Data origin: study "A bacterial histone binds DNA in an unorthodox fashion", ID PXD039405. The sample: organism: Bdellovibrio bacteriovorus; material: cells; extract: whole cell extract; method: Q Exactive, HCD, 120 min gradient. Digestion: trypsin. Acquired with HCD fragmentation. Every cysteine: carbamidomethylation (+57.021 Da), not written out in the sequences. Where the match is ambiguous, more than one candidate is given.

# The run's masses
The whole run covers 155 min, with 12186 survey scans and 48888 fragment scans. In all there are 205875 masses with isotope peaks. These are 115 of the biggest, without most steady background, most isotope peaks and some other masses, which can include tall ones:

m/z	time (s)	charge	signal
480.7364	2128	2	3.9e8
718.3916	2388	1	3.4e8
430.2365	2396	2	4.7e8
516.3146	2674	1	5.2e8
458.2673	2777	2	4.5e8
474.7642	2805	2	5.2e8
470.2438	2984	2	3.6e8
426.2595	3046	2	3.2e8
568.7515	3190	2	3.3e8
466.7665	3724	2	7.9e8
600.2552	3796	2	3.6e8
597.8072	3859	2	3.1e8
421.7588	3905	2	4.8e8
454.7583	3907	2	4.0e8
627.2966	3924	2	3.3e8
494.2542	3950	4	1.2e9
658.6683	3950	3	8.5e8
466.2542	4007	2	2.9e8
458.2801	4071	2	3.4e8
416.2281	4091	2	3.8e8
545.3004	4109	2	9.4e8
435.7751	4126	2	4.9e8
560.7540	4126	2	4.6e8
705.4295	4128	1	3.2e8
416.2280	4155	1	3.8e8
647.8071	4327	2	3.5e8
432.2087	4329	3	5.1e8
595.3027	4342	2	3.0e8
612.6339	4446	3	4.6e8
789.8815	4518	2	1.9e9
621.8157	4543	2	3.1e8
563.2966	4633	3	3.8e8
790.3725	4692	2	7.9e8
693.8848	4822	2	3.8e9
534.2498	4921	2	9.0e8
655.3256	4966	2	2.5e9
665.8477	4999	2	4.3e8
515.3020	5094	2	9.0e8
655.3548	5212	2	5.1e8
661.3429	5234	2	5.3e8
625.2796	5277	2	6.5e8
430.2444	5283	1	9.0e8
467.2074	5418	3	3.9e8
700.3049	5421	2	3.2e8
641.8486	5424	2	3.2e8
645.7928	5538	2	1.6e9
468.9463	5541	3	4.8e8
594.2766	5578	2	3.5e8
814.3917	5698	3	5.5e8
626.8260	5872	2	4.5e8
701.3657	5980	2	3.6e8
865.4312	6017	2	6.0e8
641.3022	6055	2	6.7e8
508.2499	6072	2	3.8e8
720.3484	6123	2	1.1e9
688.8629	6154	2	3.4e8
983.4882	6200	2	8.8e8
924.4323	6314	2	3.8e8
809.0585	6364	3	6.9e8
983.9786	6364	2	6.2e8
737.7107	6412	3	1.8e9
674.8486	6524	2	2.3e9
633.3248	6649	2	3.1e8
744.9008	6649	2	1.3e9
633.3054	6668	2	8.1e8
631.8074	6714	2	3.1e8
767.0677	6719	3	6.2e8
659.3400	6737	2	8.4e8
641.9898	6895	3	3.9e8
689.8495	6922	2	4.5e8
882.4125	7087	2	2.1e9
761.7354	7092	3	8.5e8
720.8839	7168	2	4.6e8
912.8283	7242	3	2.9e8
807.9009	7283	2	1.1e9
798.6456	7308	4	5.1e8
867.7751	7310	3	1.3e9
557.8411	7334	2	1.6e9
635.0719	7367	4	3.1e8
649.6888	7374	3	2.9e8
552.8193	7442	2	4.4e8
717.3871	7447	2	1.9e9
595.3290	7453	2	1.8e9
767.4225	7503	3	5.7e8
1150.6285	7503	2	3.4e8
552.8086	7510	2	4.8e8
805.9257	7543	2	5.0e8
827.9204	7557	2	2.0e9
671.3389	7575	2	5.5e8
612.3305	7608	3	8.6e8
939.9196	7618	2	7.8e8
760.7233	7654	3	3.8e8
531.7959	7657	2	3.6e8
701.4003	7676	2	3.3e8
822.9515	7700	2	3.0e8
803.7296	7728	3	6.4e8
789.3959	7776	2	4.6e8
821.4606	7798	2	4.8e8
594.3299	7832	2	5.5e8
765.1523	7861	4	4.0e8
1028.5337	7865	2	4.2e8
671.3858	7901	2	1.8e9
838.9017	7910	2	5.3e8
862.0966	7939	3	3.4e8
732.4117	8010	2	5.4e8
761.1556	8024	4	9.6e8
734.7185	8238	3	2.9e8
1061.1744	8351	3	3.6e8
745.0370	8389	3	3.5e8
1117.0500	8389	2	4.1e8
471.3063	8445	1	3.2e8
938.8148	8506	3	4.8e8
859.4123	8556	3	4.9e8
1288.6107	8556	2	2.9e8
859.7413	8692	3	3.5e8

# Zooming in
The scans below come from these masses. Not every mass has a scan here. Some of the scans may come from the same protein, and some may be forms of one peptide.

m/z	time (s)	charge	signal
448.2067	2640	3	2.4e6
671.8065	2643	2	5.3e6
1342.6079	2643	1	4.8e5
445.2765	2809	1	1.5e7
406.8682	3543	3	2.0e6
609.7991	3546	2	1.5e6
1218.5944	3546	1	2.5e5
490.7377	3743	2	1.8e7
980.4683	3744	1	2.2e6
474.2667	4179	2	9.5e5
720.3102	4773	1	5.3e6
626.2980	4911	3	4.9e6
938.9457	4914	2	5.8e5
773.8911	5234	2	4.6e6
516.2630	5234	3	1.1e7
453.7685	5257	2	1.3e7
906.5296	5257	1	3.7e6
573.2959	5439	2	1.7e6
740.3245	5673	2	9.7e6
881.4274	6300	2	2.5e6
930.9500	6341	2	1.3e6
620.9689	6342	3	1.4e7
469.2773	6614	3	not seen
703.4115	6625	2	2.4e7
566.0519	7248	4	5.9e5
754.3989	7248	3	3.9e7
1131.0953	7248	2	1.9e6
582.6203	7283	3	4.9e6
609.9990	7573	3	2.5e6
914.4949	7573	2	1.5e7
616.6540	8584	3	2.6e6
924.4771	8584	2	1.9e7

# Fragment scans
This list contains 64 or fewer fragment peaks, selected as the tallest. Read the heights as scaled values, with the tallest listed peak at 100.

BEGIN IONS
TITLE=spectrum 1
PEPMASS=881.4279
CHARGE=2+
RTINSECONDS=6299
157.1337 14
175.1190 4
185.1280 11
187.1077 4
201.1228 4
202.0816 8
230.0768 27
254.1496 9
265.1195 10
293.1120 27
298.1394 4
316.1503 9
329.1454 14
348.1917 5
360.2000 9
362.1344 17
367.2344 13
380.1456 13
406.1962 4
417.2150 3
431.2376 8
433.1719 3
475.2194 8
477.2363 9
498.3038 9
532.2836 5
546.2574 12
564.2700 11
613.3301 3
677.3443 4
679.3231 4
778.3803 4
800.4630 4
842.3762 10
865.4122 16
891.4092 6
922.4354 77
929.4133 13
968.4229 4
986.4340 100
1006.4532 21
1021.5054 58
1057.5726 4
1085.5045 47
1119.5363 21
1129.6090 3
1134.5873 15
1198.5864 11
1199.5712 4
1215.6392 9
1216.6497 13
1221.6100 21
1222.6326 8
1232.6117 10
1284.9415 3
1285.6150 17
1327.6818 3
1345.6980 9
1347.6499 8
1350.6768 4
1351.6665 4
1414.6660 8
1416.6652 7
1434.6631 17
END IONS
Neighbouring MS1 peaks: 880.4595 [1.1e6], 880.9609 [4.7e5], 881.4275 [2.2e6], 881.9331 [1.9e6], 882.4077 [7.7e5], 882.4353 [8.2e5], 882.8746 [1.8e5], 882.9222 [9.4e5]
Fragment ions:
- 175.1190: y(1)
- 360.2000: y(3)
- 431.2376: y(4)
- 532.2836: y(5)
- 679.3231: y(6)
- 842.3762: y(7)
- 929.4133: y(8)
- 986.4340: y(9)
- 1085.5045: y(10)
- 1198.5864: y(11)
- 1285.6150: y(12)
- 1414.6660: y(13)
- 185.1280: b(2)
- 348.1917: b(3)
- 477.2363: b(4)
- 564.2700: b(5)
- 677.3443: b(6)
- 778.3803: y(7)-CH4SO
- 865.4122: y(8)-CH4SO
- 922.4354: y(9)-CH4SO
- 968.4229: y(9)-H2O
- 1021.5054: y(10)-CH4SO
- 1134.5873: y(11)-CH4SO
- 546.2574: b(5)-H2O
- 157.1337: a(2)
- 362.1344: internal YES-H2O
- 380.1456: internal YES
- 406.1962: internal IYE
Leading candidate: AIYESLVGSYM[Oxidation]TAGQR (almost certain)
Protein: Succinylglutamic semialdehyde dehydrogenase (astD, Q6MRF6)

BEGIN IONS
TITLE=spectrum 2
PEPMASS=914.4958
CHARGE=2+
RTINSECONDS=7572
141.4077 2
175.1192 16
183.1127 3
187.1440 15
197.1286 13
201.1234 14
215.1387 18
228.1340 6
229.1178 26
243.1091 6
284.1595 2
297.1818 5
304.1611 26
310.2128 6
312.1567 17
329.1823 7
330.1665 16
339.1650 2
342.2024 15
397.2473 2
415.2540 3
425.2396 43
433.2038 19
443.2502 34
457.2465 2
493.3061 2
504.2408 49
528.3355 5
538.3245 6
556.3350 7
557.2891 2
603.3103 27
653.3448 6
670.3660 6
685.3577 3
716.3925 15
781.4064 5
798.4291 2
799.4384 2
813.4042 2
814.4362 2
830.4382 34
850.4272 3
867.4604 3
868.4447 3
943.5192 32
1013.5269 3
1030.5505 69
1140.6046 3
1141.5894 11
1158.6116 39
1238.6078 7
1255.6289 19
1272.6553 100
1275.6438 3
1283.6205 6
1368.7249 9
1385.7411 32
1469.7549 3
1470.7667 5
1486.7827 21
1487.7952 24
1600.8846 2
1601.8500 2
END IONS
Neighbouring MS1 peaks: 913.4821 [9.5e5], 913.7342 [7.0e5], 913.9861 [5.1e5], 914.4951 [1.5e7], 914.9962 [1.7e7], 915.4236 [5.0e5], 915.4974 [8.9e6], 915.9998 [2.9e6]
Fragment ions:
- 175.1192: y(1)
- 304.1611: y(2)
- 433.2038: y(3)
- 504.2408: y(4)
- 603.3103: y(5)
- 716.3925: y(6)
- 830.4382: y(7)
- 943.5192: y(8)
- 1030.5505: y(9)
- 1158.6116: y(10)
- 1272.6553: y(11)
- 1385.7411: y(12)
- 1486.7827: y(13)
- 229.1178: b(2)
- 342.2024: b(3)
- 443.2502: b(4)
- 556.3350: b(5)
- 798.4291: b(7)
- 813.4042: y(7)-NH3
- 1013.5269: y(9)-NH3
- 1140.6046: y(10)-H2O
- 1141.5894: y(10)-NH3
- 1255.6289: y(11)-NH3
- 1469.7549: y(13)-NH3
- 425.2396: b(4)-H2O
- 538.3245: b(5)-H2O
- 653.3448: b(6)-NH3
- 781.4064: b(7)-NH3
- 867.4604: b(8)-H2O
- 868.4447: b(8)-NH3
- 201.1234: a(2)
- 415.2540: a(4)
- 528.3355: a(5)
- 187.1440: internal IT-CO
- 197.1286: internal IT-H2O
- 215.1387: internal IT
- 228.1340: internal LN
- 243.1091: internal NQ
- 312.1567: internal DIT-H2O
- 329.1823: internal TLN
- 330.1665: internal DIT
- 1487.7952: y(13) M+1
Leading candidate: IDITLNQSLNLVAEER (almost certain)
Protein: Succinylglutamic semialdehyde dehydrogenase (astD, Q6MRF6)

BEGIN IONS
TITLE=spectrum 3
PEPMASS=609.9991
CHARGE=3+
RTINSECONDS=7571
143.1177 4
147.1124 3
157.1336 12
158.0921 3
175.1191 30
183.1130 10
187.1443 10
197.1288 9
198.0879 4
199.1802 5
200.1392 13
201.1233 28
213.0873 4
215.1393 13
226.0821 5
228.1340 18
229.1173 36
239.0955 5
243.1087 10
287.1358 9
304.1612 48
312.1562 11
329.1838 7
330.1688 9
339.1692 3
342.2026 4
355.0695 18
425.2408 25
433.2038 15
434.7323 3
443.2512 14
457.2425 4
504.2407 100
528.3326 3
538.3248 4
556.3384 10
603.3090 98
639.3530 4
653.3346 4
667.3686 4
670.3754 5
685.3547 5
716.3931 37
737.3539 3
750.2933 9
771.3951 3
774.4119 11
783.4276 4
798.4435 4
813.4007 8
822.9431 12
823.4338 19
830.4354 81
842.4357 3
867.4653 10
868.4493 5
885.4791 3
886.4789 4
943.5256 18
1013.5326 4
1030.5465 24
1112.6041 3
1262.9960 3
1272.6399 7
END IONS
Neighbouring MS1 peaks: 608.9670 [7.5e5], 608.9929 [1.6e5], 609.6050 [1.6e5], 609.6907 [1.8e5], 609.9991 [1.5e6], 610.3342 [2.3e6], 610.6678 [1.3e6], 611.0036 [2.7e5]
Same neutral mass as scan 2, in a different charge state and at about the same time. Shared peaks include scan 2's y(3), y(4), y(5), y(6), y(7), y(8), y(9) and y(11).
Fragment ions:
- 175.1191: y(1)
- 304.1612: y(2)
- 433.2038: y(3)
- 504.2407: y(4)
- 603.3090: y(5)
- 716.3931: y(6)
- 830.4354: y(7)
- 943.5256: y(8)
- 1030.5465: y(9)
- 1272.6399: y(11)
- 229.1173: b(2)
- 342.2026: b(3)
- 443.2512: b(4)
- 556.3384: b(5)
- 670.3754: b(6)
- 798.4435: b(7)
- 885.4791: b(8)
- 1112.6041: b(10)
- 158.0921: y(1)-NH3
- 287.1358: y(2)-NH3
- 813.4007: y(7)-NH3
- 1013.5326: y(9)-NH3
- 425.2408: b(4)-H2O
- 538.3248: b(5)-H2O
- 867.4653: b(8)-H2O
- 868.4493: b(8)-NH3
- 201.1233: a(2)
- 187.1443: internal IT-CO
- 197.1288: internal IT-H2O
- 200.1392: internal LN-CO
- 215.1393: internal IT
- 228.1340: internal LN
- 243.1087: internal NQ
- 329.1838: internal TLN
- 457.2425: internal TLNQ
Leading candidate: IDITLNQSLNLVAEER (almost certain)
Protein: Succinylglutamic semialdehyde dehydrogenase (astD, Q6MRF6)

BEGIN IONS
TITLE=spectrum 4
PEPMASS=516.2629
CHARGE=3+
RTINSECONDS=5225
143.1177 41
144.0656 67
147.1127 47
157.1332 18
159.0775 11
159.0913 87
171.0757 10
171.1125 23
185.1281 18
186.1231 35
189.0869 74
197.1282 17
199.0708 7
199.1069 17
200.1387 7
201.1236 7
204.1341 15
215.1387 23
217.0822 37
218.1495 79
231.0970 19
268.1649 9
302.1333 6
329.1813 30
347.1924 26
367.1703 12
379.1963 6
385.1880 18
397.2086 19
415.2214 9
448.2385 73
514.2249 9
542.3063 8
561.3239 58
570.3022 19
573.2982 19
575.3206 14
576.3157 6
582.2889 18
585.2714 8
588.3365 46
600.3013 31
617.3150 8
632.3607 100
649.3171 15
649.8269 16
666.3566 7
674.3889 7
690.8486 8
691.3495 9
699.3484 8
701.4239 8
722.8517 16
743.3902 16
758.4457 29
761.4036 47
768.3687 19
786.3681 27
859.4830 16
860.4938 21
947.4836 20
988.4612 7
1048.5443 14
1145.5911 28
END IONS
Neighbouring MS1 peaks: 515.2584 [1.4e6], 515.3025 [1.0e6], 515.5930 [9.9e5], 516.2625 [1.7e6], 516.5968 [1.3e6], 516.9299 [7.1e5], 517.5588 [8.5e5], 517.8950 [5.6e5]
Fragment ions:
- 147.1127: y(1)
- 218.1495: y(2)
- 347.1924: y(3)
- 448.2385: y(4)
- 561.3239: y(5)
- 632.3607: y(6)
- 761.4036: y(7)
- 947.4836: y(8)
- 1145.5911: y(10)
- 573.2982: y(10)²⁺
- 217.0822: b(2)
- 600.3013: b(6)
- 200.1387: y(2)-H2O
- 201.1236: y(2)-NH3
- 329.1813: y(3)-H2O
- 743.3902: y(7)-H2O
- 199.0708: b(2)-H2O
- 582.2889: b(6)-H2O
- 768.3687: b(7)-H2O
- 189.0869: a(2)
- 157.1332: internal AL-CO
- 159.0775: internal TG
- 171.1125: internal PT-CO
- 185.1281: internal AL
- 186.1231: internal GK
- 197.1282: internal LT-H2O
- 199.1069: internal PT
- 215.1387: internal LT
- 231.0970: internal TE
- 302.1333: internal TEA
- 385.1880: internal PTW
- 415.2214: internal EALT
- 159.0913: imm. W
Leading candidate: DTGKPTWEALTEAK (almost certain)
Protein: Succinylglutamic semialdehyde dehydrogenase (astD, Q6MRF6)

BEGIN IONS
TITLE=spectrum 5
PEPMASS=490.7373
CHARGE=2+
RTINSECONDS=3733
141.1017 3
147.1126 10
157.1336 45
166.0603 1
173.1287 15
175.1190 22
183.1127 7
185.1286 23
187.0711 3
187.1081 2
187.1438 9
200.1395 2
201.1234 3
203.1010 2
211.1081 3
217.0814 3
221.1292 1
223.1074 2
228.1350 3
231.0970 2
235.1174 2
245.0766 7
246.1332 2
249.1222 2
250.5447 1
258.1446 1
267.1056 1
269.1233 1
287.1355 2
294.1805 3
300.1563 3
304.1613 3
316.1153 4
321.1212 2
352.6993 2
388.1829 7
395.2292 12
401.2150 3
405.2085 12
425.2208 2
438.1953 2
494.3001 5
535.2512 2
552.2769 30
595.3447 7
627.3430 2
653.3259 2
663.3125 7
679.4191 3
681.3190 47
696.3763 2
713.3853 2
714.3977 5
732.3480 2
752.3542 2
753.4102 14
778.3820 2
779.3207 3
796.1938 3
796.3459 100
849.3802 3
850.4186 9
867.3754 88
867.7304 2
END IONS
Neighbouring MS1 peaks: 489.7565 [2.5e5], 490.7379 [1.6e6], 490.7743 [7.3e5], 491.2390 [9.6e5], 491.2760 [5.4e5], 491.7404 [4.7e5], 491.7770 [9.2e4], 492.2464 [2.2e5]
Fragment ions:
- 175.1190: y(1)
- 304.1613: y(2)
- 405.2085: y(3)
- 552.2769: y(4)
- 681.3190: y(5)
- 796.3459: y(6)
- 867.3754: y(7)
- 185.1286: b(2)
- 300.1563: b(3)
- 287.1355: y(2)-NH3
- 388.1829: y(3)-NH3
- 535.2512: y(4)-NH3
- 663.3125: y(5)-H2O
- 779.3207: y(6)-NH3
- 849.3802: y(7)-H2O
- 157.1336: a(2)
- 187.0711: internal AD
- 203.1010: internal TE-CO
- 217.0814: internal DE-CO
- 221.1292: internal FT-CO
- 231.0970: internal TE
- 245.0766: internal DE
- 249.1222: internal FT
- 316.1153: internal ADE
Leading candidate: IADEFTER (almost certain)
Protein: Succinylglutamic semialdehyde dehydrogenase (astD, Q6MRF6)
Likely also present: INGTTVTFK/2 at m/z 490.77, with y(1) 147.1126, b(2) 228.1350, y(2) 294.1805, y(3) 395.2292, y(4) 494.3001, y(5) 595.3447, y(7) 753.4102

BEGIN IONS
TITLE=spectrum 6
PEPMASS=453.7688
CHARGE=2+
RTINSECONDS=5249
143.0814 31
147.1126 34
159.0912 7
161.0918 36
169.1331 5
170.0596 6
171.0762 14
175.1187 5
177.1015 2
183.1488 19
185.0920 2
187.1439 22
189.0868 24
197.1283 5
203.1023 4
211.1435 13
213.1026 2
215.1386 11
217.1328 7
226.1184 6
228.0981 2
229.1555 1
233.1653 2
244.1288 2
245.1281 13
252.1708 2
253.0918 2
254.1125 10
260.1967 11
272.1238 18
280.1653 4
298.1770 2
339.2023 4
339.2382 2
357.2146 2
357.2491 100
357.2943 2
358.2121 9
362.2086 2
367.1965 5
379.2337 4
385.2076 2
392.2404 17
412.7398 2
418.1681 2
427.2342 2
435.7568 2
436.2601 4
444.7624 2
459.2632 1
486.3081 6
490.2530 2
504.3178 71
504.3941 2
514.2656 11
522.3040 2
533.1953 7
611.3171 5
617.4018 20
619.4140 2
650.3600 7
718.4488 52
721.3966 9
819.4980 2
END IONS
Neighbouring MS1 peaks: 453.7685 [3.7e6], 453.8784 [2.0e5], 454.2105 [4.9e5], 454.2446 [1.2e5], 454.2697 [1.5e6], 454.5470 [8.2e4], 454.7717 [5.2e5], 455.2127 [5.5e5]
Fragment ions:
- 147.1126: y(1)
- 260.1967: y(2)
- 357.2491: y(3)
- 504.3178: y(4)
- 617.4018: y(5)
- 718.4488: y(6)
- 819.4980: y(7)
- 189.0868: b(2)
- 339.2382: y(3)-H2O
- 486.3081: y(4)-H2O
- 171.0762: b(2)-H2O
- 272.1238: b(3)-H2O
- 385.2076: b(4)-H2O
- 161.0918: a(2)
- 444.7624: precursor-H2O²⁺
- 183.1488: internal PI-CO
- 185.0920: internal TT-H2O
- 187.1439: internal TI-CO
- 197.1283: internal TI-H2O
- 203.1023: internal TT
- 211.1435: internal PI
- 215.1386: internal TI
- 217.1328: internal FP-CO
- 245.1281: internal FP
- 358.2121: internal IFP
- 362.2086: internal TIF
- 459.2632: internal TIFP
Leading candidate: STTIFPIK (almost certain)
Protein: Succinylglutamic semialdehyde dehydrogenase (astD, Q6MRF6)

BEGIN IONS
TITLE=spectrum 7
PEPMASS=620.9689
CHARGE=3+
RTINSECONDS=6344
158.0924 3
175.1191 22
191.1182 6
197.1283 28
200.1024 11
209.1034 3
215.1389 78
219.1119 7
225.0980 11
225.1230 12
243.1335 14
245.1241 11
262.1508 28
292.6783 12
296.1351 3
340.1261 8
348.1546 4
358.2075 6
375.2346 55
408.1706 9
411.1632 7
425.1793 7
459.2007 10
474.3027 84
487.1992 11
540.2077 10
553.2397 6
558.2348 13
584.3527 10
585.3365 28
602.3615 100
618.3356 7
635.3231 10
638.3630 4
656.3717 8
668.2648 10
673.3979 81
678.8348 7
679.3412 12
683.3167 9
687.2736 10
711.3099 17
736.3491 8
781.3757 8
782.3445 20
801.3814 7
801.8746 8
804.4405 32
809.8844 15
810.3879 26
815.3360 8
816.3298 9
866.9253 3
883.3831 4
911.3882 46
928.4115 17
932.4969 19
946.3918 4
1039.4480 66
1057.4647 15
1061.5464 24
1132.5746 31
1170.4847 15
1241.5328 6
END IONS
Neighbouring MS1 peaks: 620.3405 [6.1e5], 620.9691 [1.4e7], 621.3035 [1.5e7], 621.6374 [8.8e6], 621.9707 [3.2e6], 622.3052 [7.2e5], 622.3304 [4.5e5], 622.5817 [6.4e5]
Fragment ions:
- 175.1191: y(1)
- 262.1508: y(2)
- 375.2346: y(3)
- 474.3027: y(4)
- 602.3615: y(5)
- 673.3979: y(6)
- 804.4405: y(7)
- 932.4969: y(8)
- 1061.5464: y(9)
- 1132.5746: y(10)
- 635.3231: y(11)²⁺
- 678.8348: y(12)²⁺
- 736.3491: y(13)²⁺
- 809.8844: y(14)²⁺
- 243.1335: b(2)
- 1057.4647: b(9)
- 158.0924: y(1)-NH3
- 245.1241: y(2)-NH3
- 358.2075: y(3)-NH3
- 584.3527: y(5)-H2O
- 585.3365: y(5)-NH3
- 292.6783: y(5)-H2O²⁺
- 656.3717: y(6)-NH3
- 225.1230: b(2)-H2O
- 711.3099: b(6)-H2O
- 782.3445: b(7)-H2O
- 911.3882: b(8)-H2O
- 1039.4480: b(9)-H2O
- 1170.4847: b(10)-H2O
- 1241.5328: b(11)-H2O
- 215.1389: a(2)
- 200.1024: internal AQ
- 209.1034: internal HA
- 225.0980: internal SH
- 296.1351: internal SHA
- 340.1261: internal DSH
- 411.1632: internal DSHA
- 425.1793: internal SHAE
- 459.2007: internal QMAQ
- 810.3879: y(14)²⁺ M+1
Leading candidate: ELFDSHAEQMAQVISR (almost certain)
Protein: Succinylglutamic semialdehyde dehydrogenase (astD, Q6MRF6)

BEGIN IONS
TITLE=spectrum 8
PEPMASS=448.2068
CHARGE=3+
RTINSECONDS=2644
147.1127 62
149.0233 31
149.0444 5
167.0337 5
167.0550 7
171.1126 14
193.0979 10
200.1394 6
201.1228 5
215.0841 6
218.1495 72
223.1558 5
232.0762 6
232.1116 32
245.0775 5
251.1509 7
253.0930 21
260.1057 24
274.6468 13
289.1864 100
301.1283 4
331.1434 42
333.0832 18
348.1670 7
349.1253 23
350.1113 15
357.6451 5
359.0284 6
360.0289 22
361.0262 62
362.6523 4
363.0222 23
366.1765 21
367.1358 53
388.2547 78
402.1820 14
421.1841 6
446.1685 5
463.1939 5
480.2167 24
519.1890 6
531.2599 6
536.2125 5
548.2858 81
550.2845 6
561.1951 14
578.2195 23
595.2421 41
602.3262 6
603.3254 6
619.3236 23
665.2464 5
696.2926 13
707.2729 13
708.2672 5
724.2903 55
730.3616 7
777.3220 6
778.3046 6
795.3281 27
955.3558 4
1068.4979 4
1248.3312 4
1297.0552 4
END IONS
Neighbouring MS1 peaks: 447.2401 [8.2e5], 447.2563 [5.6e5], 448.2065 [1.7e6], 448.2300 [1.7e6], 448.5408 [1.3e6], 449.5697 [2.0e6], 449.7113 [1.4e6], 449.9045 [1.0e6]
Fragment ions:
- 147.1127: y(1)
- 218.1495: y(2)
- 289.1864: y(3)
- 388.2547: y(4)
- 548.2858: y(5)
- 274.6468: y(5)²⁺
- 619.3236: y(6)
- 367.1358: b(3)
- 480.2167: b(4)
- 595.2421: b(5)
- 724.2903: b(6)
- 362.6523: b(6)²⁺
- 795.3281: b(7)
- 955.3558: b(8)
- 200.1394: y(2)-H2O
- 201.1228: y(2)-NH3
- 531.2599: y(5)-NH3
- 730.3616: y(7)-H2O
- 366.1765: y(7)-NH3²⁺
- 349.1253: b(3)-H2O
- 350.1113: b(3)-NH3
- 463.1939: b(4)-NH3
- 578.2195: b(5)-NH3
- 777.3220: b(7)-H2O
- 778.3046: b(7)-NH3
- 696.2926: a(6)
- 171.1126: internal VA
- 223.1558: internal HI-CO
- 232.0762: internal AC
- 232.1116: internal CV-CO
- 245.0775: internal DE
- 251.1509: internal HI
- 253.0930: internal DH
- 260.1057: internal CV
- 331.1434: internal ACV
- 402.1820: internal ACVA
Leading candidate: NDHIDEACVAAK (almost certain)
Protein: Succinylglutamic semialdehyde dehydrogenase (astD, Q6MRF6)

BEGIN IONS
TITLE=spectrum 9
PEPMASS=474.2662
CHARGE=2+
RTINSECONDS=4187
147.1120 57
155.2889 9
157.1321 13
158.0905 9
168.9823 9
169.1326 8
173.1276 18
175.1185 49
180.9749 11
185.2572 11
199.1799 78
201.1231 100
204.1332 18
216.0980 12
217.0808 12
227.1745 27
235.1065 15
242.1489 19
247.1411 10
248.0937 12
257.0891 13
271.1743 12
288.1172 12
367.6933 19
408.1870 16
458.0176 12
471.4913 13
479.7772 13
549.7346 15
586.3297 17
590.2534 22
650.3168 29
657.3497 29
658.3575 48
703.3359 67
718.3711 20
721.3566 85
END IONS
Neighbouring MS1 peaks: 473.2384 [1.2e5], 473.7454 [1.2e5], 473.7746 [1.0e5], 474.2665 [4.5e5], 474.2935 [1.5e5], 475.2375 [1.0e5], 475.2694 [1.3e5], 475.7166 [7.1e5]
Fragment ions:
- 147.1120: y(1)
- 204.1332: y(2)
- 408.1870: y(4)
- 650.3168: y(6)
- 721.3566: y(7)
- 227.1745: b(2)
- 657.3497: y(7)-CH4SO
- 703.3359: y(7)-H2O
- 199.1799: a(2)
Leading candidate: ILALEM[Oxidation]GGK (highly likely)
Protein: Succinylglutamic semialdehyde dehydrogenase (astD, Q6MRF6)

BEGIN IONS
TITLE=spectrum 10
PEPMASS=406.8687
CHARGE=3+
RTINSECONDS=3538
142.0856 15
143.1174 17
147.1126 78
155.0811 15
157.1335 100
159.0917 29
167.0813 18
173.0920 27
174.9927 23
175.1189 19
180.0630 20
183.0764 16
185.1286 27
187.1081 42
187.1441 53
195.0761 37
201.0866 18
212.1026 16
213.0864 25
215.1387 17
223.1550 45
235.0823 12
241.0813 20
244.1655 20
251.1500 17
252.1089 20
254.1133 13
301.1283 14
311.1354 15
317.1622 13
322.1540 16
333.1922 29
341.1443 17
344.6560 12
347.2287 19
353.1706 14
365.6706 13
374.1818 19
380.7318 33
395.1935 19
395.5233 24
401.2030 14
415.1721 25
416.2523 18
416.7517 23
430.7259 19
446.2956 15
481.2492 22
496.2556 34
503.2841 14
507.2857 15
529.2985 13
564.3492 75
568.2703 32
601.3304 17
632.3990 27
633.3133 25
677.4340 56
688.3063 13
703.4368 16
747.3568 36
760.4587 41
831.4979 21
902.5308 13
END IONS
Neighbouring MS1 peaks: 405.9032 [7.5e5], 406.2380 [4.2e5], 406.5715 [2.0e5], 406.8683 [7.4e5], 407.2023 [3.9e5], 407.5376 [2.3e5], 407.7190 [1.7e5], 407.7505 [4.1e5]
Fragment ions:
- 147.1126: y(1)
- 333.1922: y(2)
- 496.2556: y(3)
- 633.3133: y(4)
- 317.1622: y(4)²⁺
- 747.3568: y(5)
- 374.1818: y(5)²⁺
- 430.7259: y(6)²⁺
- 481.2492: y(7)²⁺
- 365.6706: y(5)-NH3²⁺
- 241.0813: b(2)-NH3
- 341.1443: b(3)-H2O
- 568.2703: b(5)-H2O
- 353.1706: b(6)-H2O²⁺
- 415.1721: internal NHY
- 159.0917: imm. W
Leading candidate: QETLNHYWK (almost certain)
Protein: Succinylglutamic semialdehyde dehydrogenase (astD, Q6MRF6)

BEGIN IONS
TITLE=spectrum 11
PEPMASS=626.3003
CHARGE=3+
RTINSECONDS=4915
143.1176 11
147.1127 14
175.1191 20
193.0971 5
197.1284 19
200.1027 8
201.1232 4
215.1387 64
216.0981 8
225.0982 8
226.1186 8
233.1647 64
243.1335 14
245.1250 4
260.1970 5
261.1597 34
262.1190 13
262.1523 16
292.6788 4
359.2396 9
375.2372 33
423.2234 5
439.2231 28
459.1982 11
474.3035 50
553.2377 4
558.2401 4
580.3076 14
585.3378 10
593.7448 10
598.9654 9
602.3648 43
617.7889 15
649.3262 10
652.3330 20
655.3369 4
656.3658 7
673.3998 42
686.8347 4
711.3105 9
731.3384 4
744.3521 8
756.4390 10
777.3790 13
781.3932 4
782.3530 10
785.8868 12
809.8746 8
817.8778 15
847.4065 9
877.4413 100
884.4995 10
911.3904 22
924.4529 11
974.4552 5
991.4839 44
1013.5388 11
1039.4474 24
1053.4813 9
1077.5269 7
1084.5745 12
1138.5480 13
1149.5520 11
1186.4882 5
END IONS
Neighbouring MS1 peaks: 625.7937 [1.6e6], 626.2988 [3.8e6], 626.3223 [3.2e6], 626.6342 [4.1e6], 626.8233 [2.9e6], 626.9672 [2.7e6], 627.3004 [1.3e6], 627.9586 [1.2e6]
Against scan 7, this peptide measures about 15.99 Da heavier. The peaks in common include that scan's b(2), y(1), y(2), y(3), y(4), y(5) and y(6). Shifted by that mass, divided by the ion's charge: scan 7's y(9) to 1077.5269, y(12)²⁺ to 686.8347, y(13)²⁺ to 744.3521, y(14)²⁺ to 817.8778.
Fragment ions:
- 175.1191: y(1)
- 262.1523: y(2)
- 375.2372: y(3)
- 474.3035: y(4)
- 602.3648: y(5)
- 673.3998: y(6)
- 1077.5269: y(9)
- 686.8347: y(12)²⁺
- 744.3521: y(13)²⁺
- 817.8778: y(14)²⁺
- 243.1335: b(2)
- 245.1250: y(2)-NH3
- 585.3378: y(5)-NH3
- 292.6788: y(5)-H2O²⁺
- 656.3658: y(6)-NH3
- 756.4390: y(7)-CH4SO
- 884.4995: y(8)-CH4SO
- 1013.5388: y(9)-CH4SO
- 1084.5745: y(10)-CH4SO
- 785.8868: y(14)-CH4SO²⁺
- 711.3105: b(6)-H2O
- 782.3530: b(7)-H2O
- 911.3904: b(8)-H2O
- 1039.4474: b(9)-H2O
- 1186.4882: b(10)-H2O
- 593.7448: b(10)-H2O²⁺
- 215.1387: a(2)
- 200.1027: internal AQ
- 201.1232: internal IS
- 225.0982: internal SH
- 233.1647: internal LF-CO
- 261.1597: internal LF
Leading candidate: ELFDSHAEQM[Oxidation]AQVISR (almost certain)
Protein: Succinylglutamic semialdehyde dehydrogenase (astD, Q6MRF6)

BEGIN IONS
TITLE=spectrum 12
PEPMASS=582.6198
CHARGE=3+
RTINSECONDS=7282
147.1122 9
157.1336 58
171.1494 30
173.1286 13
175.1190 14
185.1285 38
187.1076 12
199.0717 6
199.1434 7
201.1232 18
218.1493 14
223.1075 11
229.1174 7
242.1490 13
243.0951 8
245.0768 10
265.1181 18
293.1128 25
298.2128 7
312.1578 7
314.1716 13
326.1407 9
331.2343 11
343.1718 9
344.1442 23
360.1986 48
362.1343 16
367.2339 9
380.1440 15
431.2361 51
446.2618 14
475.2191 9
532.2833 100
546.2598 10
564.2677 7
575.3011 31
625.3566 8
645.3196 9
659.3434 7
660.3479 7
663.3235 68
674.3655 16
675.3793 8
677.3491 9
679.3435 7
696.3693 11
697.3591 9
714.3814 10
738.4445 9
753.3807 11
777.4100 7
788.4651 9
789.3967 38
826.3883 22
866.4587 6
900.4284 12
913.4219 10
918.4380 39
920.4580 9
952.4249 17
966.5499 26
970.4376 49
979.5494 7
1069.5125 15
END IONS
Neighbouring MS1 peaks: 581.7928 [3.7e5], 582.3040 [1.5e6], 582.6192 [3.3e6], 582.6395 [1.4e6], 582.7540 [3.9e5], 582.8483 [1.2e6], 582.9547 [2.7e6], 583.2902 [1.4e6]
Against scan 1, the neutral mass is about 16.00 Da lighter. Shared peaks include that scan's b(2), b(5), b(6), y(1), y(3), y(4) and y(5). Shifted by that mass: scan 1's y(6) to 663.3235, y(7) to 826.3883, y(8) to 913.4219, y(9) to 970.4376, y(10) to 1069.5125.
Fragment ions:
- 175.1190: y(1)
- 360.1986: y(3)
- 431.2361: y(4)
- 532.2833: y(5)
- 663.3235: y(6)
- 826.3883: y(7)
- 913.4219: y(8)
- 970.4376: y(9)
- 1069.5125: y(10)
- 185.1285: b(2)
- 564.2677: b(5)
- 677.3491: b(6)
- 343.1718: y(3)-NH3
- 645.3196: y(6)-H2O
- 952.4249: y(9)-H2O
- 546.2598: b(5)-H2O
- 659.3434: b(6)-H2O
- 157.1336: a(2)
- 173.1286: internal SL-CO
- 201.1232: internal SL
- 265.1181: internal YE-CO
- 293.1128: internal YE
- 362.1343: internal YES-H2O
- 380.1440: internal YES
Leading candidate: AIYESLVGSYMTAGQR (almost certain)
Protein: Succinylglutamic semialdehyde dehydrogenase (astD, Q6MRF6)
Likely also present: LALQSNSLEDVEDLAK/3 at m/z 582.30, with y(1) 147.1122, y(2) 218.1493, b(3) 298.2128, y(3) 331.2343, y(4) 446.2618, y(5) 575.3011, b(7) 714.3814, y(7) 789.3967, y(8) 918.4380

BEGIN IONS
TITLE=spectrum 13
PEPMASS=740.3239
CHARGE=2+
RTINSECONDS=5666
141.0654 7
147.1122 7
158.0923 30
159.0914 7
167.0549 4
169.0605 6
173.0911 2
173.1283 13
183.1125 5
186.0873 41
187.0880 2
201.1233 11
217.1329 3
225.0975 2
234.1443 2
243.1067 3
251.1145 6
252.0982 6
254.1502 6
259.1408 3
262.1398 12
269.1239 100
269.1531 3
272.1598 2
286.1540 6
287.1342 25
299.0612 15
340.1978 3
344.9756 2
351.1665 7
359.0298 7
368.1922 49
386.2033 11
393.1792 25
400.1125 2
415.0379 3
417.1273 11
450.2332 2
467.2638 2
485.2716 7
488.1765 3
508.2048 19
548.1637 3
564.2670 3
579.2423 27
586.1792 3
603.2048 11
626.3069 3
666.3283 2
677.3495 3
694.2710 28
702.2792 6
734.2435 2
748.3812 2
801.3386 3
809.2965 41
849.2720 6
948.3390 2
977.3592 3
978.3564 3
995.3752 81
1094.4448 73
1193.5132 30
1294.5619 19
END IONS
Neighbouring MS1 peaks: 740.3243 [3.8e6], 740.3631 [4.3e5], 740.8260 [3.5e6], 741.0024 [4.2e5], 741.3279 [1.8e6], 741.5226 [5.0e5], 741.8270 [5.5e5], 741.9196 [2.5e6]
Fragment ions:
- 147.1122: y(1)
- 262.1398: y(2)
- 393.1792: y(3)
- 508.2048: y(4)
- 579.2423: y(5)
- 694.2710: y(6)
- 809.2965: y(7)
- 995.3752: y(8)
- 1094.4448: y(9)
- 1193.5132: y(10)
- 1294.5619: y(11)
- 186.0873: b(2)
- 287.1342: b(3)
- 386.2033: b(4)
- 485.2716: b(5)
- 977.3592: y(8)-H2O
- 978.3564: y(8)-NH3
- 169.0605: b(2)-NH3
- 269.1239: b(3)-H2O
- 368.1922: b(4)-H2O
- 467.2638: b(5)-H2O
- 158.0923: a(2)
- 259.1408: a(3)
- 173.0911: internal AT
- 173.1283: internal TV-CO
- 183.1125: internal TV-H2O
- 201.1233: internal TV
- 254.1502: internal ATV-H2O
- 272.1598: internal ATV
- 286.1540: internal VW
- 417.1273: internal DDAD
- 488.1765: internal WDDA
- 159.0914: imm. W
Leading candidate: NATVVWDDADMDK (almost certain)
Protein: Succinylglutamic semialdehyde dehydrogenase (astD, Q6MRF6)

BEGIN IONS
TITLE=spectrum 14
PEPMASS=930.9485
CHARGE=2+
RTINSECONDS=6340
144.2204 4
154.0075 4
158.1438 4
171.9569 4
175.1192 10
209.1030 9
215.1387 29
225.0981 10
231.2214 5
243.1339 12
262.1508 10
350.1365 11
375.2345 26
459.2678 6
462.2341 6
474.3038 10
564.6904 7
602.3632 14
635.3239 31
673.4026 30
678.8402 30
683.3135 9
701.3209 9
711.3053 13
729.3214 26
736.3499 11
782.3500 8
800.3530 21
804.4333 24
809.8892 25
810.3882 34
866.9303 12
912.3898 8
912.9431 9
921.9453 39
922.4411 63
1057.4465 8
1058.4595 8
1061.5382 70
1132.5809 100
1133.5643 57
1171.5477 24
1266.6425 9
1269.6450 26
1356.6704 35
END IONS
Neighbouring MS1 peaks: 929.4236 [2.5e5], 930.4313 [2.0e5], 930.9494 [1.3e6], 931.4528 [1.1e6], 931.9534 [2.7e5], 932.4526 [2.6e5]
The same neutral mass as scan 7, at another charge and at about the same time. The peaks in common include scan 7's y(6), y(7), y(9), y(10), y(11)²⁺, y(12)²⁺, y(13)²⁺ and y(14)²⁺.
Fragment ions:
- 175.1192: y(1)
- 262.1508: y(2)
- 375.2345: y(3)
- 474.3038: y(4)
- 602.3632: y(5)
- 673.4026: y(6)
- 804.4333: y(7)
- 1061.5382: y(9)
- 1132.5809: y(10)
- 1269.6450: y(11)
- 635.3239: y(11)²⁺
- 1356.6704: y(12)
- 678.8402: y(12)²⁺
- 736.3499: y(13)²⁺
- 809.8892: y(14)²⁺
- 243.1339: b(2)
- 729.3214: b(6)
- 800.3530: b(7)
- 1057.4465: b(9)
- 711.3053: b(6)-H2O
- 782.3500: b(7)-H2O
- 215.1387: a(2)
- 701.3209: a(6)
- 921.9453: precursor-H2O²⁺
- 922.4411: precursor-NH3²⁺
- 209.1030: internal HA
- 225.0981: internal SH
- 350.1365: internal FDS
- 810.3882: y(14)²⁺ M+1
Leading candidate: ELFDSHAEQMAQVISR (almost certain)
Protein: Succinylglutamic semialdehyde dehydrogenase (astD, Q6MRF6)

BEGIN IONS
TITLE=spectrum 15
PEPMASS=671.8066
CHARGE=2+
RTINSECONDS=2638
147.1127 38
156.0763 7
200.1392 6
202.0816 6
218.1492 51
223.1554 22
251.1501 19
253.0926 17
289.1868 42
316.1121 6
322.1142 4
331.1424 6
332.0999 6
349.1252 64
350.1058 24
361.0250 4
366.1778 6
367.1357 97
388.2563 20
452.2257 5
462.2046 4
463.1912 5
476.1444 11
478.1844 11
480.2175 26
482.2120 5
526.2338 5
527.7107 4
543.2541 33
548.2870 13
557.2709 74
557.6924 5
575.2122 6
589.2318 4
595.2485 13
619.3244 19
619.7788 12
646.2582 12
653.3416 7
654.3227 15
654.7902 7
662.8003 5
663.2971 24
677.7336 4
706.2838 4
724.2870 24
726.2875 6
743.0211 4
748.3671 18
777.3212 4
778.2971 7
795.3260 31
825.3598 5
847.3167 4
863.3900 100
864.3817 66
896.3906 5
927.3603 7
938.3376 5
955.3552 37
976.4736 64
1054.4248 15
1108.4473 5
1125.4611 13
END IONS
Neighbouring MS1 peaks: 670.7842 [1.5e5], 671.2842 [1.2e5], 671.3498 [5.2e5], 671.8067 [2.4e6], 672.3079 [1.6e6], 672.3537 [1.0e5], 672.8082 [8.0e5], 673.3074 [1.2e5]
The same neutral mass as scan 8, in a different charge state and at about the same time. Recurring here: scan 8's b(7), b(8), y(1), y(2), y(3), y(4), y(5) and y(6).
Fragment ions:
- 147.1127: y(1)
- 218.1492: y(2)
- 289.1868: y(3)
- 388.2563: y(4)
- 548.2870: y(5)
- 619.3244: y(6)
- 748.3671: y(7)
- 863.3900: y(8)
- 976.4736: y(9)
- 557.2709: y(10)²⁺
- 367.1357: b(3)
- 480.2175: b(4)
- 595.2485: b(5)
- 724.2870: b(6)
- 795.3260: b(7)
- 955.3552: b(8)
- 478.1844: b(8)²⁺
- 1054.4248: b(9)
- 527.7107: b(9)²⁺
- 1125.4611: b(10)
- 200.1392: y(2)-H2O
- 366.1778: y(7)-NH3²⁺
- 349.1252: b(3)-H2O
- 350.1058: b(3)-NH3
- 462.2046: b(4)-H2O
- 463.1912: b(4)-NH3
- 706.2838: b(6)-H2O
- 777.3212: b(7)-H2O
- 778.2971: b(7)-NH3
- 938.3376: b(8)-NH3
- 1108.4473: b(10)-NH3
- 202.0816: a(2)
- 452.2257: a(4)
- 927.3603: a(8)
- 662.8003: precursor-H2O²⁺
- 663.2971: precursor-NH3²⁺
- 223.1554: internal HI-CO
- 251.1501: internal HI
- 253.0926: internal DH
- 316.1121: internal DEA
- 331.1424: internal ACV
- 476.1444: internal DEAC
Leading candidate: NDHIDEACVAAK (almost certain)
Protein: Succinylglutamic semialdehyde dehydrogenase (astD, Q6MRF6)

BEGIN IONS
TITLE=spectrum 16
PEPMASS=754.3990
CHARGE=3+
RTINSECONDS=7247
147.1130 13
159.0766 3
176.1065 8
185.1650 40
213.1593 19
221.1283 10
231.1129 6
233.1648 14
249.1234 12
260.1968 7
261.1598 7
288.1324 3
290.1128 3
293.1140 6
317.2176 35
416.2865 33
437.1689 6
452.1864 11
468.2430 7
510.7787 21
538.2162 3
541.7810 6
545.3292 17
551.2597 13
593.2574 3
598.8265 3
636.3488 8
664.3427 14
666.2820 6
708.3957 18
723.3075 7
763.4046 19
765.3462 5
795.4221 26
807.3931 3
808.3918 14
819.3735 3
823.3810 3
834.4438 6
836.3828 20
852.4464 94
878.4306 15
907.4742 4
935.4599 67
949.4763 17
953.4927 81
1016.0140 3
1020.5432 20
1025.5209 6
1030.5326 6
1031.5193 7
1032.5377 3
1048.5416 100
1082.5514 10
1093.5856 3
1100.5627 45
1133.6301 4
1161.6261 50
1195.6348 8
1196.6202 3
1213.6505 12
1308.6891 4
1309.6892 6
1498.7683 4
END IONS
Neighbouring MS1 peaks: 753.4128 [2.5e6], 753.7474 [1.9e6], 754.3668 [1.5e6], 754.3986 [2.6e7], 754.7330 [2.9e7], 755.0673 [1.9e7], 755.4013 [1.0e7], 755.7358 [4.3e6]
Fragment ions:
- 147.1130: y(1)
- 260.1968: y(2)
- 317.2176: y(3)
- 416.2865: y(4)
- 545.3292: y(5)
- 708.3957: y(6)
- 795.4221: y(7)
- 852.4464: y(8)
- 953.4927: y(9)
- 1100.5627: y(10)
- 1213.6505: y(11)
- 1498.7683: y(14)
- 213.1593: b(2)
- 664.3427: b(6)
- 763.4046: b(7)
- 878.4306: b(8)
- 935.4599: b(9)
- 1048.5416: b(10)
- 1161.6261: b(11)
- 1308.6891: b(12)
- 834.4438: y(8)-H2O
- 468.2430: y(9)-H2O²⁺
- 1082.5514: y(10)-H2O
- 541.7810: y(10)-H2O²⁺
- 1195.6348: y(11)-H2O
- 1196.6202: y(11)-NH3
- 1309.6892: y(12)-NH3
- 1016.0140: y(19)-H2O²⁺
- 1030.5326: b(10)-H2O
- 1031.5193: b(10)-NH3
- 185.1650: a(2)
- 636.3488: a(6)
- 1020.5432: a(10)
- 1133.6301: a(11)
- 159.0766: internal TG
- 221.1283: internal FT-CO
- 231.1129: internal FT-H2O
- 233.1648: internal LF-CO
- 249.1234: internal FT
- 261.1598: internal LF
- 293.1140: internal YE
- 437.1689: internal GSYE
- 452.1864: internal ANEH
Leading candidate: LVANEHVDGILFTGSYEVGLK (almost certain)
Protein: Succinylglutamic semialdehyde dehydrogenase (astD, Q6MRF6)

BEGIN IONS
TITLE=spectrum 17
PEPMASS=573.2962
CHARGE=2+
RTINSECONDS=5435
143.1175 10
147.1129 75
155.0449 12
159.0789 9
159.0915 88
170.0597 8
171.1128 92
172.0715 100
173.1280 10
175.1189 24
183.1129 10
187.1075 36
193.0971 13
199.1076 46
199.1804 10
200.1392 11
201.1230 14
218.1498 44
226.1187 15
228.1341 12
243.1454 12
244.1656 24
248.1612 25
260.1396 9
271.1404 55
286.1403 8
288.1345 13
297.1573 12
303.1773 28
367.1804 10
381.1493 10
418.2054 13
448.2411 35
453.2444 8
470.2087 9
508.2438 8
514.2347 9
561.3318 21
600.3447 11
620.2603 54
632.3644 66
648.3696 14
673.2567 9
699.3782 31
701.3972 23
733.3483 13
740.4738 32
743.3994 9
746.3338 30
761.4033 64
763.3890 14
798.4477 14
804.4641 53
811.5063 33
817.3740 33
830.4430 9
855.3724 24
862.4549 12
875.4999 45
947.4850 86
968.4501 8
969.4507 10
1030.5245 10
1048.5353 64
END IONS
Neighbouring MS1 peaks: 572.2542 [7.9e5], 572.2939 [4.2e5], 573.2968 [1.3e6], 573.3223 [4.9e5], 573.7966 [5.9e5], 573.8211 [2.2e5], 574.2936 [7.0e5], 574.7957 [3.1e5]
Relative to scan 4, this peptide measures about 401.19 Da lighter. Recurring here: that scan's y(1), y(2), y(4), y(5), y(6), y(7) and y(8). Shifted by that mass: that scan's b(6) to 199.1076 (b(2) here).
Fragment ions:
- 147.1129: y(1)
- 218.1498: y(2)
- 448.2411: y(4)
- 561.3318: y(5)
- 632.3644: y(6)
- 761.4033: y(7)
- 947.4850: y(8)
- 1048.5353: y(9)
- 199.1076: b(2)
- 514.2347: b(4)
- 200.1392: y(2)-H2O
- 201.1230: y(2)-NH3
- 743.3994: y(7)-H2O
- 1030.5245: y(9)-H2O
- 367.1804: b(3)-H2O
- 171.1128: a(2)
- 260.1396: internal TW-CO
- 288.1345: internal TW
- 159.0915: imm. W
Leading candidate: PTWEALTEAK (almost certain)
Protein: Succinylglutamic semialdehyde dehydrogenase (astD, Q6MRF6)

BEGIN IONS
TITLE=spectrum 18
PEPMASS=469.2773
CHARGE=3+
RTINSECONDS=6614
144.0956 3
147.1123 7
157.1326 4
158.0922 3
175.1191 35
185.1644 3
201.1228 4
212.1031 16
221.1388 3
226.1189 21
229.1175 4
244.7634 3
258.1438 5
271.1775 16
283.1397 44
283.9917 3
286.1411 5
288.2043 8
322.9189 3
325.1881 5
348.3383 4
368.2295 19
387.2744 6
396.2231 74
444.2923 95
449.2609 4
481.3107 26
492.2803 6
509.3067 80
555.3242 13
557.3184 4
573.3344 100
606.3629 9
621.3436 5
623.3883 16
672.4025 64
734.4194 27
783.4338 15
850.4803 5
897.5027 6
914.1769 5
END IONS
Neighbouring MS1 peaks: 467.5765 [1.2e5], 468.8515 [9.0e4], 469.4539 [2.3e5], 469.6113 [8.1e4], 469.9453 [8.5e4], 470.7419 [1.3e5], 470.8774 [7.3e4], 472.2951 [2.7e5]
Fragment ions:
- 175.1191: y(1)
- 288.2043: y(2)
- 387.2744: y(3)
- 444.2923: y(4)
- 573.3344: y(5)
- 672.4025: y(6)
- 449.2609: y(8)²⁺
- 325.1881: b(3)
- 396.2231: b(4)
- 509.3067: b(5)
- 606.3629: b(6)
- 734.4194: b(7)
- 158.0922: y(1)-NH3
- 271.1775: y(2)-NH3
- 555.3242: y(5)-H2O
- 783.4338: y(7)-NH3
- 492.2803: b(5)-NH3
- 368.2295: a(4)
- 481.3107: a(5)
- 201.1228: internal VE-CO
- 212.1031: internal PN
- 226.1189: internal PQ
- 229.1175: internal VE
- 283.1397: internal PNA
- 286.1411: internal VEG
Leading candidate: IPNALPQVEGVIR (almost certain)
Protein: Succinylglutamic semialdehyde dehydrogenase (astD, Q6MRF6)

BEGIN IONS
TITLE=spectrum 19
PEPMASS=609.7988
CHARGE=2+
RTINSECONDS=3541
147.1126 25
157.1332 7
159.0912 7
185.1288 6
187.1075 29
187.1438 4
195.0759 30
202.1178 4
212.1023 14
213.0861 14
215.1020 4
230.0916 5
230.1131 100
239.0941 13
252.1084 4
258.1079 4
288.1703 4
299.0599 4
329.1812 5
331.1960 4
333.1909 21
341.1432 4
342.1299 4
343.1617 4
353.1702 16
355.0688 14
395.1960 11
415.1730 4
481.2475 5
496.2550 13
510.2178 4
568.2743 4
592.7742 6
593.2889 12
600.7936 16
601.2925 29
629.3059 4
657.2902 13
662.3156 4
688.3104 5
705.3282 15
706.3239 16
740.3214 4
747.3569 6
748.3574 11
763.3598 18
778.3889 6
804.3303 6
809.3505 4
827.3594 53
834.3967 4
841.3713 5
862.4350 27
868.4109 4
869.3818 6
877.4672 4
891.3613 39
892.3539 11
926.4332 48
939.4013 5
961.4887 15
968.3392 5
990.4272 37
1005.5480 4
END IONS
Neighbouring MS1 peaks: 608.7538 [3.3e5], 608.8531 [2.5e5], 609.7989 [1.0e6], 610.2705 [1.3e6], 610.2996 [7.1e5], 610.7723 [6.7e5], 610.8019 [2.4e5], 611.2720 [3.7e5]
The same neutral mass as scan 10, in a different charge state and at about the same time. Recurring here: scan 10's y(1), y(2), y(3), y(5) and y(7)²⁺.
Fragment ions:
- 147.1126: y(1)
- 333.1909: y(2)
- 496.2550: y(3)
- 747.3569: y(5)
- 961.4887: y(7)
- 481.2475: y(7)²⁺
- 258.1079: b(2)
- 341.1432: b(3)-H2O
- 342.1299: b(3)-NH3
- 568.2743: b(5)-H2O
- 705.3282: b(6)-H2O
- 353.1702: b(6)-H2O²⁺
- 869.3818: b(7)-NH3
- 230.1131: a(2)
- 600.7936: precursor-H2O²⁺
- 415.1730: internal NHY
- 159.0912: imm. W
Leading candidate: QETLNHYWK (almost certain)
Protein: Succinylglutamic semialdehyde dehydrogenase (astD, Q6MRF6)
Likely also present: TQVSM[Oxidation]FDM[Oxidation]TK/2 at m/z 610.27, with b(3) 329.1812, y(3) 395.1960, y(5) 657.2902, y(6) 804.3303, y(7) 891.3613, y(8) 990.4272

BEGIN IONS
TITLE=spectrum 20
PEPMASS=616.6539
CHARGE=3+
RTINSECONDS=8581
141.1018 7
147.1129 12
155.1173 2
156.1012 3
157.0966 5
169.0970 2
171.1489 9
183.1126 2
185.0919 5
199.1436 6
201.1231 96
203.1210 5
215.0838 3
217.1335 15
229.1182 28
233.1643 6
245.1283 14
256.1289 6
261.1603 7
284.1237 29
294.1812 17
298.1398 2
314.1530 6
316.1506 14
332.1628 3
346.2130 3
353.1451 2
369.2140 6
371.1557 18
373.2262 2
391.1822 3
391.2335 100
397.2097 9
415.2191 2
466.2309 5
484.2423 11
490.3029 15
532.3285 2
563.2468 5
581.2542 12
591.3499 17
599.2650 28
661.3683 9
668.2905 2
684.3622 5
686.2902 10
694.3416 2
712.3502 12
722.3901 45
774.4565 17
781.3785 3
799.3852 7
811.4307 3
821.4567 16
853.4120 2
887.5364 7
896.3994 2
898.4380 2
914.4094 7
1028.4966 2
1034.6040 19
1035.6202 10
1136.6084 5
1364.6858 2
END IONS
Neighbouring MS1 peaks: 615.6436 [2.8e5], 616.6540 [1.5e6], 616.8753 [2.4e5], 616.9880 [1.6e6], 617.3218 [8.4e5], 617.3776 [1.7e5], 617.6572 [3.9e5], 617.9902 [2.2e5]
Fragment ions:
- 147.1129: y(1)
- 294.1812: y(2)
- 391.2335: y(3)
- 490.3029: y(4)
- 591.3499: y(5)
- 722.3901: y(6)
- 821.4567: y(7)
- 1136.6084: y(10)
- 229.1182: b(2)
- 316.1506: b(3)
- 484.2423: b(5)
- 599.2650: b(6)
- 712.3502: b(7)
- 799.3852: b(8)
- 914.4094: b(9)
- 373.2262: y(3)-H2O
- 298.1398: b(3)-H2O
- 466.2309: b(5)-H2O
- 581.2542: b(6)-H2O
- 694.3416: b(7)-H2O
- 781.3785: b(8)-H2O
- 896.3994: b(9)-H2O
- 201.1231: a(2)
- 141.1018: internal PA-CO
- 157.0966: internal SP-CO
- 169.0970: internal PA
- 185.0919: internal SP
- 217.1335: internal PF-CO
- 245.1283: internal PF
- 256.1289: internal SPA
- 284.1237: internal PAD
- 314.1530: internal VMT-H2O
- 332.1628: internal VMT
- 369.2140: internal ISPA
- 371.1557: internal SPAD
- 397.2097: internal PADL
- 415.2191: internal SDLV
Leading candidate: DISPADLSDLVMTVPFK (almost certain)
Protein: Succinylglutamic semialdehyde dehydrogenase (astD, Q6MRF6)
Likely also present: VVFLLEMLLR/2 at m/z 616.88, with b(2) 199.1436, b(3) 346.2130, y(4) 532.3285, y(5) 661.3683, y(6) 774.4565, y(7) 887.5364, y(8) 1034.6040

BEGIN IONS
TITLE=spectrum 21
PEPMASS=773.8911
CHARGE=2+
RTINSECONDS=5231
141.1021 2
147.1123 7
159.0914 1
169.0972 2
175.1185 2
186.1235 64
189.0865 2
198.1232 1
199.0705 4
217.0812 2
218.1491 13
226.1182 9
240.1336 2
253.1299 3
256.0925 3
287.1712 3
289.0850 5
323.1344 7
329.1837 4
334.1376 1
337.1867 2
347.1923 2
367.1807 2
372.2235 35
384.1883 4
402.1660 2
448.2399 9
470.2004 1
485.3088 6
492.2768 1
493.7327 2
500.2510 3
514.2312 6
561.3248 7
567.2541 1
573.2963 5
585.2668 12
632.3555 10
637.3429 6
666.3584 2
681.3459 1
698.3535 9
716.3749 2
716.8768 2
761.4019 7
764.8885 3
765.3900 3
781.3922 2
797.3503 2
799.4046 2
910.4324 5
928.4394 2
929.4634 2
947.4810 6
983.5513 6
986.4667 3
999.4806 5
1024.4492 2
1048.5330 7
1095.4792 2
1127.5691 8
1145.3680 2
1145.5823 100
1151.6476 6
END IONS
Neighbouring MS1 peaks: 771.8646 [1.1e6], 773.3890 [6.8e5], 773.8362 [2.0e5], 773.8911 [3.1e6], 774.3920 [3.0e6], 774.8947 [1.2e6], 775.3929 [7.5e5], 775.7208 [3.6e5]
Same neutral mass as scan 4, in a different charge state and at about the same time. The peaks in common include scan 4's y(3), y(4), y(5), y(6), y(7), y(8), y(10) and y(10)²⁺.
Fragment ions:
- 147.1123: y(1)
- 218.1491: y(2)
- 347.1923: y(3)
- 448.2399: y(4)
- 561.3248: y(5)
- 632.3555: y(6)
- 761.4019: y(7)
- 947.4810: y(8)
- 1048.5330: y(9)
- 1145.5823: y(10)
- 573.2963: y(10)²⁺
- 637.3429: y(11)²⁺
- 716.3749: y(13)²⁺
- 217.0812: b(2)
- 986.4667: b(9)
- 493.7327: b(9)²⁺
- 329.1837: y(3)-H2O
- 929.4634: y(8)-H2O
- 1127.5691: y(10)-H2O
- 199.0705: b(2)-H2O
- 256.0925: b(3)-H2O
- 384.1883: b(4)-H2O
- 189.0865: a(2)
- 764.8885: precursor-H2O²⁺
- 186.1235: internal GK
- 287.1712: internal TGK
- 500.2510: internal WEAL
- 514.2312: internal PTWE
- 585.2668: internal PTWEA
- 698.3535: internal PTWEAL
- 159.0914: imm. W
- 716.8768: y(13)²⁺ M+1
- 765.3900: precursor-H2O²⁺ M+1
Leading candidate: DTGKPTWEALTEAK (almost certain)
Protein: Succinylglutamic semialdehyde dehydrogenase (astD, Q6MRF6)

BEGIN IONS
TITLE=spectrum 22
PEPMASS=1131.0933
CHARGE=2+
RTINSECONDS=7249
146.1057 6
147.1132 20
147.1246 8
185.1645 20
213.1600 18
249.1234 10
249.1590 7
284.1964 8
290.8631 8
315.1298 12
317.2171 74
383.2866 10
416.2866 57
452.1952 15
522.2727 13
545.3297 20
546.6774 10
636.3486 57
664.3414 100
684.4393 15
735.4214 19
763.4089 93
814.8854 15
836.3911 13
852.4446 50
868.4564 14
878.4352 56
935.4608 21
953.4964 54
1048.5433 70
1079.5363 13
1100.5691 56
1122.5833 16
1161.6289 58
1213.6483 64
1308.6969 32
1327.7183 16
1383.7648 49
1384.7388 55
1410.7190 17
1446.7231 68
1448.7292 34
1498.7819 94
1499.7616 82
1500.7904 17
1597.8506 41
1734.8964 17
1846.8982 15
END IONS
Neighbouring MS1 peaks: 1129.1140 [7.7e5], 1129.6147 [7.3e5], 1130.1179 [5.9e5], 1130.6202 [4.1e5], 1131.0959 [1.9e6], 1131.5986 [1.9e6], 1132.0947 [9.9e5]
The same neutral mass as scan 16, at another charge and at about the same time. Shared peaks include scan 16's y(3), y(4), y(5), y(8), y(9), y(10), y(11) and y(14).
Fragment ions:
- 147.1132: y(1)
- 317.2171: y(3)
- 416.2866: y(4)
- 545.3297: y(5)
- 852.4446: y(8)
- 953.4964: y(9)
- 1100.5691: y(10)
- 1213.6483: y(11)
- 1383.7648: y(13)
- 1498.7819: y(14)
- 1597.8506: y(15)
- 1734.8964: y(16)
- 213.1600: b(2)
- 284.1964: b(3)
- 664.3414: b(6)
- 763.4089: b(7)
- 878.4352: b(8)
- 935.4608: b(9)
- 1048.5433: b(10)
- 1161.6289: b(11)
- 1308.6969: b(12)
- 185.1645: a(2)
- 636.3486: a(6)
- 1122.5833: precursor-NH3²⁺
- 249.1234: internal FT
- 315.1298: internal ANE
Leading candidate: LVANEHVDGILFTGSYEVGLK (almost certain)
Protein: Succinylglutamic semialdehyde dehydrogenase (astD, Q6MRF6)

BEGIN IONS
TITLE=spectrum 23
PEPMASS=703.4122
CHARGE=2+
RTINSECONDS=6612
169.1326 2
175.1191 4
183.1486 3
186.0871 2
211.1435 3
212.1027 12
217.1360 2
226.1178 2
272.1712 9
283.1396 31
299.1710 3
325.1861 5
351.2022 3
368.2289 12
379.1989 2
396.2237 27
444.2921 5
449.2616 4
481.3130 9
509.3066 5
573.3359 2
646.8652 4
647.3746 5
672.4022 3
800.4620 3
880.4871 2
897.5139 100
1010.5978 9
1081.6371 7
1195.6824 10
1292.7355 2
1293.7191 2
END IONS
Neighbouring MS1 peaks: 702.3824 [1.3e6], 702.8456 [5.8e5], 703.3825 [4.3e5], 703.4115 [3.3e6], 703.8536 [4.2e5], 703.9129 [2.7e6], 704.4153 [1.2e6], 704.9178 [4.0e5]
The same neutral mass as scan 18, in a different charge state and at about the same time. Shared peaks include that scan's b(3), b(4), b(5), y(1), y(4), y(5), y(6) and y(8)²⁺.
Fragment ions:
- 175.1191: y(1)
- 444.2921: y(4)
- 573.3359: y(5)
- 672.4022: y(6)
- 800.4620: y(7)
- 897.5139: y(8)
- 449.2616: y(8)²⁺
- 1010.5978: y(9)
- 1081.6371: y(10)
- 1195.6824: y(11)
- 1292.7355: y(12)
- 646.8652: y(12)²⁺
- 211.1435: b(2)
- 325.1861: b(3)
- 396.2237: b(4)
- 509.3066: b(5)
- 880.4871: y(8)-NH3
- 379.1989: b(4)-NH3
- 183.1486: a(2)
- 368.2289: a(4)
- 481.3130: a(5)
- 186.0871: internal NA
- 212.1027: internal PN
- 226.1178: internal PQ
- 283.1396: internal PNA
- 299.1710: internal NAL
Leading candidate: IPNALPQVEGVIR (almost certain)
Protein: Succinylglutamic semialdehyde dehydrogenase (astD, Q6MRF6)

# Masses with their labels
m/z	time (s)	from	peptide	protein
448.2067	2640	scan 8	NDHIDEACVAAK	astD
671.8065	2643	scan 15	NDHIDEACVAAK	astD
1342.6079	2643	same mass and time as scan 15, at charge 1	NDHIDEACVAAK	astD
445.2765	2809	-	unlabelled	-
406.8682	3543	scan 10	QETLNHYWK	astD
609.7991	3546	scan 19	QETLNHYWK	astD
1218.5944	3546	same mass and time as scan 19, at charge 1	QETLNHYWK	astD
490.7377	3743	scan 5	IADEFTER	astD
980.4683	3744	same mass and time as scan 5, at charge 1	IADEFTER	astD
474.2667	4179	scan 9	ILALEM[Oxidation]GGK	astD
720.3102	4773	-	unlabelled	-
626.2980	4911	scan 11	ELFDSHAEQM[Oxidation]AQVISR	astD
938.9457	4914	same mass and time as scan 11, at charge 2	ELFDSHAEQM[Oxidation]AQVISR	astD
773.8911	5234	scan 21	DTGKPTWEALTEAK	astD
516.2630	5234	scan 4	DTGKPTWEALTEAK	astD
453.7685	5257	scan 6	STTIFPIK	astD
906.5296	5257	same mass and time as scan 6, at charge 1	STTIFPIK	astD
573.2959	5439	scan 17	PTWEALTEAK	astD
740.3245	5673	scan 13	NATVVWDDADMDK	astD
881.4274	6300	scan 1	AIYESLVGSYM[Oxidation]TAGQR	astD
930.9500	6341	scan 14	ELFDSHAEQMAQVISR	astD
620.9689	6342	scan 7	ELFDSHAEQMAQVISR	astD
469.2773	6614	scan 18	IPNALPQVEGVIR	astD
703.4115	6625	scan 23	IPNALPQVEGVIR	astD
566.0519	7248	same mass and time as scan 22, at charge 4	LVANEHVDGILFTGSYEVGLK	astD
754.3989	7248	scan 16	LVANEHVDGILFTGSYEVGLK	astD
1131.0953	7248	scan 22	LVANEHVDGILFTGSYEVGLK	astD
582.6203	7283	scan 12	AIYESLVGSYMTAGQR	astD
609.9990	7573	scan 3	IDITLNQSLNLVAEER	astD
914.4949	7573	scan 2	IDITLNQSLNLVAEER	astD
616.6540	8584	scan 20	DISPADLSDLVMTVPFK	astD
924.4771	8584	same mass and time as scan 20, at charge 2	DISPADLSDLVMTVPFK	astD

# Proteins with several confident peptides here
- Scans 1, 2, 3, 4, 5, 6, 7, 8, 9, 10, 11, 12, 13, 14, 15, 16, 17, 18, 19, 20, 21, 22 and 23: 14 peptides of Succinylglutamic semialdehyde dehydrogenase (astD, Q6MRF6). These scans cover residues 2-9, 31-59, 82-111, 117-145, 221-241, 244-290 and 303-310 of its 505 residues.